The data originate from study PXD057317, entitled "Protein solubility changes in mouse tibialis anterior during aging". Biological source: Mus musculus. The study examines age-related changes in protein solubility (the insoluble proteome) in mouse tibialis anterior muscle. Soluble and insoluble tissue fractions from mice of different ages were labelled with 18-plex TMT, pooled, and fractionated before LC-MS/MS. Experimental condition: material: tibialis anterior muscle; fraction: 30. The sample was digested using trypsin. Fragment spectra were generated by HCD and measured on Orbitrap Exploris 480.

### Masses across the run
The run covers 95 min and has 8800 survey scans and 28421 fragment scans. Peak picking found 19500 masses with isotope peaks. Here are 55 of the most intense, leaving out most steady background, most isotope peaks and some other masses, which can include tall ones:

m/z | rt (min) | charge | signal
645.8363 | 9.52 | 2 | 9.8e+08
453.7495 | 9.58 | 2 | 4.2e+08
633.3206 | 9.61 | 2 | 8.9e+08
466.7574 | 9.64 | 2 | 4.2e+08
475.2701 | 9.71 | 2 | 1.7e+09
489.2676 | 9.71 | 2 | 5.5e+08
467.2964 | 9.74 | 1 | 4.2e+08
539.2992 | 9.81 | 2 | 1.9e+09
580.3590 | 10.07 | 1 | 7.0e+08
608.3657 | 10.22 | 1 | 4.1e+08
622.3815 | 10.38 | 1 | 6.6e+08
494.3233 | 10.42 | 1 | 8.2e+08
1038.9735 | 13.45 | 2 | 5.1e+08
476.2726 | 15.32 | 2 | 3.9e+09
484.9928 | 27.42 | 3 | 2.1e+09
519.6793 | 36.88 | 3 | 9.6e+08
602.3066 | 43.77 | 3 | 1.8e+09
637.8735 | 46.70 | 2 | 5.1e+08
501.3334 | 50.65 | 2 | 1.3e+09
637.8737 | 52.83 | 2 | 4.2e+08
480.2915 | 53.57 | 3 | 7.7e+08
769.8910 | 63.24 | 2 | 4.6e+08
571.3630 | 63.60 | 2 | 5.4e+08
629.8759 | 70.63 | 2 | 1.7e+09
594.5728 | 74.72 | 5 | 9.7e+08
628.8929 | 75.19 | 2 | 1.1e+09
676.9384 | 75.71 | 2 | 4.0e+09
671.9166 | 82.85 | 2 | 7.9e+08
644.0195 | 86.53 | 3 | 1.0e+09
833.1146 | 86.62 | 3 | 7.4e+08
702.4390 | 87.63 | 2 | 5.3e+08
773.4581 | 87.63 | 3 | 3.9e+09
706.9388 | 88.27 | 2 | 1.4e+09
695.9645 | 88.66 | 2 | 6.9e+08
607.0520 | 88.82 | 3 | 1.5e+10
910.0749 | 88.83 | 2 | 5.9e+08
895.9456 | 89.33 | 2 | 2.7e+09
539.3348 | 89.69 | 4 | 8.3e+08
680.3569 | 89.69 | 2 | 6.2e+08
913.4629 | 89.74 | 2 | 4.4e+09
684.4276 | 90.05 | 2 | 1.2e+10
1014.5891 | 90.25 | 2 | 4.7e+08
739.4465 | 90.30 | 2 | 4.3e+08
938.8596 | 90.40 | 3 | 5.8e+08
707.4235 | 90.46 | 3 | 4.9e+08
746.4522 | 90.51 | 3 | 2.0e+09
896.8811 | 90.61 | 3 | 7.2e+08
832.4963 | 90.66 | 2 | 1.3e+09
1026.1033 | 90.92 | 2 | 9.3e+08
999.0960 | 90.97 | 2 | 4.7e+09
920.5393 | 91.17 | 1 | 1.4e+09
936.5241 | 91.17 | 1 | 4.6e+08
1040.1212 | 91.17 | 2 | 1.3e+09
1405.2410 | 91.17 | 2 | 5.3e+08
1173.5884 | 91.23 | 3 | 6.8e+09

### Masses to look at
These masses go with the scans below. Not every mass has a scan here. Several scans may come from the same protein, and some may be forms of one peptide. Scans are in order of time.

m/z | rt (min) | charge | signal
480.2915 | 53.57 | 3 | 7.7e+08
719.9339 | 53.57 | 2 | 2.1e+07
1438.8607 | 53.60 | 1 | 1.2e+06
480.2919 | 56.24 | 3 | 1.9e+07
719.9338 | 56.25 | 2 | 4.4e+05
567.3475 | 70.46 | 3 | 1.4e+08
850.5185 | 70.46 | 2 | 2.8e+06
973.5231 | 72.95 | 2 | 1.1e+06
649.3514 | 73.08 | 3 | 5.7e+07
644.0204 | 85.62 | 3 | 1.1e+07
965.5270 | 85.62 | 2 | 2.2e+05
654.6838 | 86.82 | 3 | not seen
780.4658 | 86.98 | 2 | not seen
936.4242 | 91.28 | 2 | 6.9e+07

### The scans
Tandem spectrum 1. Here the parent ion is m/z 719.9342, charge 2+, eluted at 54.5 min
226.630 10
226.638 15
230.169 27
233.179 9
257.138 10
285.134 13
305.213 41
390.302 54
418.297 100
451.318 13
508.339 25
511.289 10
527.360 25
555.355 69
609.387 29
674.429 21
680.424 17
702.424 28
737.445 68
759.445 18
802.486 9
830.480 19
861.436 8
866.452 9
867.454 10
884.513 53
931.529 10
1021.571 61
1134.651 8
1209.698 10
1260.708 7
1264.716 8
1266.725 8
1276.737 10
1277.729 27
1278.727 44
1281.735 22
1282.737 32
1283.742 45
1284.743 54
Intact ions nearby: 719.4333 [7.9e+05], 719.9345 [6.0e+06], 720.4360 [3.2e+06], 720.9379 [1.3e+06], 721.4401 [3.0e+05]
Annotated peaks:
  257.138 internal HF-CO
  285.134 internal HF
  305.213 cleaved tag
  390.302 a1
  418.297 b1
  451.318 y1
  508.339 y2
  511.289 y7++
  527.360 a2
  555.355 b2
  609.387 y3
  674.429 a3
  680.424 y4
  702.424 b3
  737.445 y5
  759.445 b4
  802.486 a5
  830.480 b5
  884.513 y6
  931.529 b6
  1021.571 y7
Interpretation: [TMTpro]-IHFGATGK[TMTpro], 99%
Protein: Myosin-4 (Myh4, Q5SX39) (or a close relative)

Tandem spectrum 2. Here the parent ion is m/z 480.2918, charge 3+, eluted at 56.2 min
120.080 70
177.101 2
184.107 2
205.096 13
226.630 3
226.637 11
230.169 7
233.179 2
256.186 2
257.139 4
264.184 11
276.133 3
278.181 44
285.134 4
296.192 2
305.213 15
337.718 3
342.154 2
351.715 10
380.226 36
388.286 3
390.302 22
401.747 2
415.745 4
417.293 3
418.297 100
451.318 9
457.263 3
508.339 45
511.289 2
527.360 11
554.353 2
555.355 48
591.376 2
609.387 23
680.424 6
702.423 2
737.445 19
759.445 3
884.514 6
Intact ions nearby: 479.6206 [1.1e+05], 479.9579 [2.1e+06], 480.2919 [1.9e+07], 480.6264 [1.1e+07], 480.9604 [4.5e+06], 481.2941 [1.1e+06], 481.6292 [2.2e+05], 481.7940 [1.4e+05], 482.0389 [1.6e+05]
Same neutral mass as scan 1, in a different charge state, but 2 min later. Recurring here: scan 1's b4, y1, y2, y3, y4, y5, y6 and y7++.
Annotated peaks:
  120.080 imm(F)
  177.101 internal FG-CO
  205.096 internal FG
  257.139 internal HF-CO
  276.133 internal FGA
  278.181 b2++
  285.134 internal HF
  296.192 y3-H2O++
  305.213 cleaved tag
  342.154 internal HFG
  351.715 b3++
  380.226 b4++
  390.302 a1
  415.745 b5++
  418.297 b1
  451.318 y1
  457.263 b6-H2O++
  508.339 y2
  511.289 y7++
  527.360 a2
  555.355 b2
  591.376 y3-H2O
  609.387 y3
  680.424 y4
  702.423 b3
  737.445 y5
  759.445 b4
  884.514 y6
Interpretation: [TMTpro]-IHFGATGK[TMTpro], 99%
Protein: Myosin-4 (Myh4, Q5SX39) (or a close relative)

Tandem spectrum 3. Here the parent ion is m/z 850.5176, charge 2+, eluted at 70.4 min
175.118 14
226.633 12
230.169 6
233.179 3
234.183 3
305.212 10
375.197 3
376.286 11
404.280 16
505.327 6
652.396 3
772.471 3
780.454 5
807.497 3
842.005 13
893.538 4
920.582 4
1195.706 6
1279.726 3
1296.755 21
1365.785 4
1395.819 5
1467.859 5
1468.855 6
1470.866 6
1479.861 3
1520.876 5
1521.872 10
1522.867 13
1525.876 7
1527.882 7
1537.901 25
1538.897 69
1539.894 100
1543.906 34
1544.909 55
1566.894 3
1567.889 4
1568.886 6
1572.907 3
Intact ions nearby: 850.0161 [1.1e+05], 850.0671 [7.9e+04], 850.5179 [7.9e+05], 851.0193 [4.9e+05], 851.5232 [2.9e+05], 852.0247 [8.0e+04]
Annotated peaks:
  175.118 y1
  305.212 cleaved tag
  375.197 y3
  376.286 a1
  404.280 b1
  505.327 b2
  652.396 b3
  780.454 b4
  807.497 y4
  842.005 p-NH3++
  893.538 b5
  920.582 y5
  1195.706 y7
  1279.726 y8-NH3
  1296.755 y8
Interpretation: [TMTpro]-VTFQLK[TMTpro]AER, 99%
Protein: Myosin-4 (Myh4, Q5SX39) (or a close relative)

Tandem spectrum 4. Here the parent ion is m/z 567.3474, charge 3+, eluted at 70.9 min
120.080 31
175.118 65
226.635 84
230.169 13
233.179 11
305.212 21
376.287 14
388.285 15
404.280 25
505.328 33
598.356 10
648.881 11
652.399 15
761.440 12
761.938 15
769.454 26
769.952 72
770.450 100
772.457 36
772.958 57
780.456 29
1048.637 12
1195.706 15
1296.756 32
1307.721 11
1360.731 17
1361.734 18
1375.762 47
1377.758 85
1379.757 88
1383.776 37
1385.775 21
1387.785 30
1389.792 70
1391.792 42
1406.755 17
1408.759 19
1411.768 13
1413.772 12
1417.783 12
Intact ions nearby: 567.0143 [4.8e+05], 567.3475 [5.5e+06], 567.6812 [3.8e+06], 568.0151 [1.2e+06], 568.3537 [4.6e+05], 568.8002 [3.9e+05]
The same neutral mass as scan 3, in a different charge state and at about the same time. Recurring here: that scan's b1, b2, b3, b4, y1, y7 and y8.
Annotated peaks:
  120.080 imm(F)
  175.118 y1
  305.212 cleaved tag
  376.287 a1
  404.280 b1
  505.328 b2
  598.356 y7++
  648.881 y8++
  652.399 b3
  780.456 b4
  1048.637 y6
  1195.706 y7
  1296.756 y8
Interpretation: [TMTpro]-VTFQLK[TMTpro]AER, 99%
Protein: Myosin-4 (Myh4, Q5SX39) (or a close relative)

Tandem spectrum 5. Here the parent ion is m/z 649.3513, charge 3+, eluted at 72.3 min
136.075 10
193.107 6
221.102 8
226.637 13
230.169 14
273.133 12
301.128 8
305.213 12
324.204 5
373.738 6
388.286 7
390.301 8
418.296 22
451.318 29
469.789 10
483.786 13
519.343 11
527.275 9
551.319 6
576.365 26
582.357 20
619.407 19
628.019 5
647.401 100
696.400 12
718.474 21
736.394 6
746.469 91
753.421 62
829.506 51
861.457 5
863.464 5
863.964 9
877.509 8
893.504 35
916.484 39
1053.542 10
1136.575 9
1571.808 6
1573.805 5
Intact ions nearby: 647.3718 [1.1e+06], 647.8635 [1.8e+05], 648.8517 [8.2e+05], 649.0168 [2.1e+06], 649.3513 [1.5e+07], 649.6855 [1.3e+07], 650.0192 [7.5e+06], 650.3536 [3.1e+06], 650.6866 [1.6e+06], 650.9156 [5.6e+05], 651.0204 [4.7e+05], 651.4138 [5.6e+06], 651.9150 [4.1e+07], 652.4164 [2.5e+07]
Annotated peaks:
  136.075 imm(Y)
  273.133 internal HY-CO
  301.128 internal HY
  305.213 cleaved tag
  390.301 a1
  418.296 b1
  451.318 y1
  519.343 b2
  527.275 y6++
  576.365 b3
  582.357 y2
  619.407 a4
  628.019 p-CH4SO+++
  647.401 b4
  696.400 y3
  718.474 a5
  736.394 y4-NH3
  746.469 b5
  753.421 y4
  829.506 b6-CH4SO
  893.504 b6
  916.484 y5
  1053.542 y6
  1136.575 y7-CH4SO
Interpretation: [TMTpro]-LTGAVM[Oxidation]HYGNMK[TMTpro], 99%
Protein: Myosin-4 (Myh4, Q5SX39) (or a close relative)

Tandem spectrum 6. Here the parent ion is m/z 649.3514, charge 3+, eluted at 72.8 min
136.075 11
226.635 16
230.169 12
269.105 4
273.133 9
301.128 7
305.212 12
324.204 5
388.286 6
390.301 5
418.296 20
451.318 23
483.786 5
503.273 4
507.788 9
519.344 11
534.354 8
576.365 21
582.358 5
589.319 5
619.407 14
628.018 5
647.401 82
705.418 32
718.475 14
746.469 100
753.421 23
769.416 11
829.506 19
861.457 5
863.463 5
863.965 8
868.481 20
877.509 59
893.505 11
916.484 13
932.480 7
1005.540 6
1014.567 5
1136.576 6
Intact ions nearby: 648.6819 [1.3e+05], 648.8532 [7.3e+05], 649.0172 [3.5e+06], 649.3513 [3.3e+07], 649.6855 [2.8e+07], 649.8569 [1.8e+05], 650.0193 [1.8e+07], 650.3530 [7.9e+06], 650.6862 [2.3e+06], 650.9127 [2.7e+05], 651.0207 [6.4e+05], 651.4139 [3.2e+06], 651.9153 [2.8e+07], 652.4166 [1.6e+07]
Same precursor as scan 5. A modification may sit on another residue here, which would move the fragments between the two sites. Recurring here: that scan's b1, b2, b3, b4, b5 and y1.
Annotated peaks:
  136.075 imm(Y)
  269.105 internal MH
  273.133 internal HY-CO
  301.128 internal HY
  305.212 cleaved tag
  390.301 a1
  418.296 b1
  451.318 y1
  507.788 b7++
  519.344 b2
  534.354 y2-CH4SO
  576.365 b3
  589.319 b8++
  619.407 a4
  628.018 p-CH4SO+++
  647.401 b4
  705.418 y4-CH4SO
  718.475 a5
  746.469 b5
  769.416 y4
  868.481 y5-CH4SO
  877.509 b6
  932.480 y5
  1005.540 y6-CH4SO
  1014.567 b7
  1136.576 y7-CH4SO
Interpretation: [TMTpro]-LTGAVMHYGNM[Oxidation]K[TMTpro], 95%; [TMTpro]-LTGAVM[Oxidation]HYGNMK[TMTpro], 5%
Protein: Myosin-4 (Myh4, Q5SX39) (or a close relative)

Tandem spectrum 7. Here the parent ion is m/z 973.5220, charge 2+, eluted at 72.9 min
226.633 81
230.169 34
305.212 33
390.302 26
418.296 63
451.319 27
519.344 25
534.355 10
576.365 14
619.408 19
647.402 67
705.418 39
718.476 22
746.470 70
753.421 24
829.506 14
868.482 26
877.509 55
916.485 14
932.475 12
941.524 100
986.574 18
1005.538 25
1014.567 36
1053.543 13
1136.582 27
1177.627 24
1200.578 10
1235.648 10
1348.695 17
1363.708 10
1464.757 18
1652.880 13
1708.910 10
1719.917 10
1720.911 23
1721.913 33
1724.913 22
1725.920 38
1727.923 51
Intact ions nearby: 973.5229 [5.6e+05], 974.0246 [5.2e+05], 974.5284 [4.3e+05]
The same neutral mass as scan 5, at another charge. A modification may sit on another residue here, which would move the fragments between the two sites. Shared peaks include that scan's b1, b2, b3, b4, b5 and y1.
Annotated peaks:
  305.212 cleaved tag
  390.302 a1
  418.296 b1
  451.319 y1
  519.344 b2
  534.355 y2-CH4SO
  576.365 b3
  619.408 a4
  647.402 b4
  705.418 y4-CH4SO
  718.476 a5
  746.470 b5
  868.482 y5-CH4SO
  877.509 b6
  932.475 y5
  941.524 p-CH4SO++
  986.574 a7
  1005.538 y6-CH4SO
  1014.567 b7
  1136.582 y7-CH4SO
  1177.627 b8
  1200.578 y7
  1235.648 y8-CH4SO
  1348.695 b10
  1363.708 y10-CH4SO
  1464.757 y11-CH4SO
Interpretation: [TMTpro]-LTGAVMHYGNM[Oxidation]K[TMTpro], 99%
Protein: Myosin-4 (Myh4, Q5SX39) (or a close relative)

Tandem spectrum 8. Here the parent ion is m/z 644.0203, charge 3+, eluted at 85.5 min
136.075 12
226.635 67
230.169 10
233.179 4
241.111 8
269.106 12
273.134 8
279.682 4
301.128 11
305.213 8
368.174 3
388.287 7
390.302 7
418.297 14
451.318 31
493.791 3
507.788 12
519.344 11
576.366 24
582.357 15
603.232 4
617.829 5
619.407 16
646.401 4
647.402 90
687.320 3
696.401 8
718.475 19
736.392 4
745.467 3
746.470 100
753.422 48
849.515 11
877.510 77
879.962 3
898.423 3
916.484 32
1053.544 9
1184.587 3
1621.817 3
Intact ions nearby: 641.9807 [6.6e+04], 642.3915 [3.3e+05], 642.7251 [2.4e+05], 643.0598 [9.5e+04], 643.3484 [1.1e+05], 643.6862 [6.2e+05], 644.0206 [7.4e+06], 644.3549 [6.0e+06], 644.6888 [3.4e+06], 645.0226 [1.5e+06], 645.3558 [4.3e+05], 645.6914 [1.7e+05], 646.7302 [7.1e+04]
Against scan 7, this peptide measures about 15.99 Da lighter. Shared peaks include that scan's b1, b2, b3, b4, b5, b6 and y1. Shifted by that mass: scan 7's y5 to 916.484, y7 to 1184.587.
Annotated peaks:
  136.075 imm(Y)
  241.111 internal MH-CO
  269.106 internal MH
  273.134 internal HY-CO
  301.128 internal HY
  305.213 cleaved tag
  368.174 internal VMH
  390.302 a1
  418.297 b1
  451.318 y1
  507.788 b7++
  519.344 b2
  576.366 b3
  582.357 y2
  617.829 b9++
  619.407 a4
  647.402 b4
  696.401 y3
  718.475 a5
  736.392 y4-NH3
  746.470 b5
  753.422 y4
  849.515 a6
  877.510 b6
  916.484 y5
  1053.544 y6
  1184.587 y7
Interpretation: [TMTpro]-LTGAVMHYGNMK[TMTpro], 99%
Protein: Myosin-4 (Myh4, Q5SX39) (or a close relative)

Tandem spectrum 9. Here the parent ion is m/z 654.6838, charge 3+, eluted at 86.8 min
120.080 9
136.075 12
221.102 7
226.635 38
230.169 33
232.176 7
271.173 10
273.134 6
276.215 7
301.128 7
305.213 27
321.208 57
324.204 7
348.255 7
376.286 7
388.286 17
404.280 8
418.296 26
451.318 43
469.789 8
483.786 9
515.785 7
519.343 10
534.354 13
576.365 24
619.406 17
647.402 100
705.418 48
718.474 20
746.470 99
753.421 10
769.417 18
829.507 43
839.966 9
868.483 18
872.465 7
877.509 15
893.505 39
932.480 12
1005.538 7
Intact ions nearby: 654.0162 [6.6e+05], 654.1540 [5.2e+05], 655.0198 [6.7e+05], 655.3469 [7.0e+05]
Compared with scan 6, the neutral mass is about 16.00 Da heavier. The peaks in common include scan 6's b1, b2, b3, b4, b5, y1, y4 and y5. Shifted by that mass, divided by the ion's charge: scan 6's b6 to 893.505, b7++ to 515.785.
Annotated peaks:
  136.075 imm(Y)
  273.134 internal HY-CO
  301.128 internal HY
  305.213 cleaved tag
  418.296 b1
  451.318 y1
  515.785 b7++
  519.343 b2
  534.354 y2-CH4SO
  576.365 b3
  619.406 a4
  647.402 b4
  705.418 y4-CH4SO
  718.474 a5
  746.470 b5
  769.417 y4
  829.507 b6-CH4SO
  868.483 y5-CH4SO
  893.505 b6
  932.480 y5
  1005.538 y6-CH4SO
Interpretation: [TMTpro]-LTGAVM[Oxidation]HYGNM[Oxidation]K[TMTpro], 98%
Protein: Myosin-4 (Myh4, Q5SX39) (or a close relative)

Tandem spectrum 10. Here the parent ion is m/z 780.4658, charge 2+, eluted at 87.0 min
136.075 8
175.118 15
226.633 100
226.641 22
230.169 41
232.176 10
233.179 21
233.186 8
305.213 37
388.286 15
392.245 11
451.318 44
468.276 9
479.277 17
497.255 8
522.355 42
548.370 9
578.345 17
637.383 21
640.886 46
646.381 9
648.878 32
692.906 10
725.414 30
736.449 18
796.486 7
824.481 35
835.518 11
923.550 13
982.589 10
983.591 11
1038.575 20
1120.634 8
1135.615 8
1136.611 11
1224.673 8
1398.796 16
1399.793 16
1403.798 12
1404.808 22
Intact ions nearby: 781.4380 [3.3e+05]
Annotated peaks:
  305.213 cleaved tag
  392.245 b1
  451.318 y1
  479.277 b2
  522.355 y2
  578.345 b3
  637.383 y3
  725.414 b4
  736.449 y4
  796.486 a5
  824.481 b5
  835.518 y5
  923.550 b6
  982.589 y6
  983.591 y6 M+1
  1038.575 b7
Interpretation: [TMTpro]-SSVFVVDAK[TMTpro], 99%
Protein: Myosin-4 (Myh4, Q5SX39) (or a close relative)

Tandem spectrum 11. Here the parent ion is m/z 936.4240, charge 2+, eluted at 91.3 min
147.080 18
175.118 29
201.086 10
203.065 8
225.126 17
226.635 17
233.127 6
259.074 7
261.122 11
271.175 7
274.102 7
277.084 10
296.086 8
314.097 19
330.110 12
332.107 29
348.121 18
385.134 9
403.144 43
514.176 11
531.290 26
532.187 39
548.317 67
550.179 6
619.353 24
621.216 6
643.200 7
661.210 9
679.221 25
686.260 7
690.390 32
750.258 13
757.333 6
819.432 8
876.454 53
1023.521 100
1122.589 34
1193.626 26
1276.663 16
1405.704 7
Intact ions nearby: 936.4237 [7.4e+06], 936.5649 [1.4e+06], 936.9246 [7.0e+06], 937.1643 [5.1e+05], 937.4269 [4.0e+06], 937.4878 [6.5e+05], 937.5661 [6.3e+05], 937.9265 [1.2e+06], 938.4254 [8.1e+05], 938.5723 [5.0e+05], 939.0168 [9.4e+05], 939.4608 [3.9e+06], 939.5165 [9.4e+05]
Annotated peaks:
  175.118 y1
  201.086 internal AE
  203.065 internal SD
  233.127 internal PY-CO
  259.074 internal EM[Oxidation]-H2O
  261.122 internal PY
  271.175 y2-NH3
  274.102 internal SDA
  277.084 internal EM[Oxidation]
  314.097 b3-H2O
  330.110 internal AEM[Oxidation]-H2O
  332.107 b3
  348.121 internal AEM[Oxidation]
  385.134 b4-H2O
  403.144 b4
  514.176 b5-H2O
  531.290 y4-NH3
  532.187 b5
  548.317 y4
  619.353 y5
  661.210 b6-H2O
  679.221 b6
  686.260 b7-CH4SO
  690.390 y6
  750.258 b7
  819.432 y7
  876.454 y8
  1023.521 y9
  1122.589 y10
  1193.626 y11
  1276.663 y12-CH4SO
  1405.704 y13-CH4SO
Interpretation: [Acetyl]-SSDAEM[Oxidation]AVFGEAAPYLR, 99%
Protein: Myosin-4 (Myh4, Q5SX39) (or a close relative)

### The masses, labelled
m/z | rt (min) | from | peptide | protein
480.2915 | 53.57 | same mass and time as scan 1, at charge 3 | [TMTpro]-IHFGATGK[TMTpro] | Myh4 (or a close relative)
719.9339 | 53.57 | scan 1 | [TMTpro]-IHFGATGK[TMTpro] | Myh4 (or a close relative)
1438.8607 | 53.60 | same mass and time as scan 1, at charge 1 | [TMTpro]-IHFGATGK[TMTpro] | Myh4 (or a close relative)
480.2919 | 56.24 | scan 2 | [TMTpro]-IHFGATGK[TMTpro] | Myh4 (or a close relative)
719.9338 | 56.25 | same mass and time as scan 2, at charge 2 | [TMTpro]-IHFGATGK[TMTpro] | Myh4 (or a close relative)
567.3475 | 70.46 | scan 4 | [TMTpro]-VTFQLK[TMTpro]AER | Myh4 (or a close relative)
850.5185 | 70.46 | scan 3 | [TMTpro]-VTFQLK[TMTpro]AER | Myh4 (or a close relative)
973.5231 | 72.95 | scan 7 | [TMTpro]-LTGAVMHYGNM[Oxidation]K[TMTpro] | Myh4 (or a close relative)
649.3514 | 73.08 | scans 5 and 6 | [TMTpro]-LTGAVM[Oxidation]HYGNMK[TMTpro] | Myh4 (or a close relative)
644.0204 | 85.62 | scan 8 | [TMTpro]-LTGAVMHYGNMK[TMTpro] | Myh4 (or a close relative)
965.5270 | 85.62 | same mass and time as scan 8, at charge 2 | [TMTpro]-LTGAVMHYGNMK[TMTpro] | Myh4 (or a close relative)
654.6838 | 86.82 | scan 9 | [TMTpro]-LTGAVM[Oxidation]HYGNM[Oxidation]K[TMTpro] | Myh4 (or a close relative)
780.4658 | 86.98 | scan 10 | [TMTpro]-SSVFVVDAK[TMTpro] | Myh4 (or a close relative)
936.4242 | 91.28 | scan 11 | [Acetyl]-SSDAEM[Oxidation]AVFGEAAPYLR | Myh4 (or a close relative)

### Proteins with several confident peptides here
- Scans 1, 2, 3, 4, 5, 6, 7, 8, 9, 10 and 11: 5 peptides of Myosin-4 (Myh4, Q5SX39). These scans cover residues 2-18, 36-44, 253-260, 276-284 and 355-366 of its 1939 residues. Each could also come from a close relative.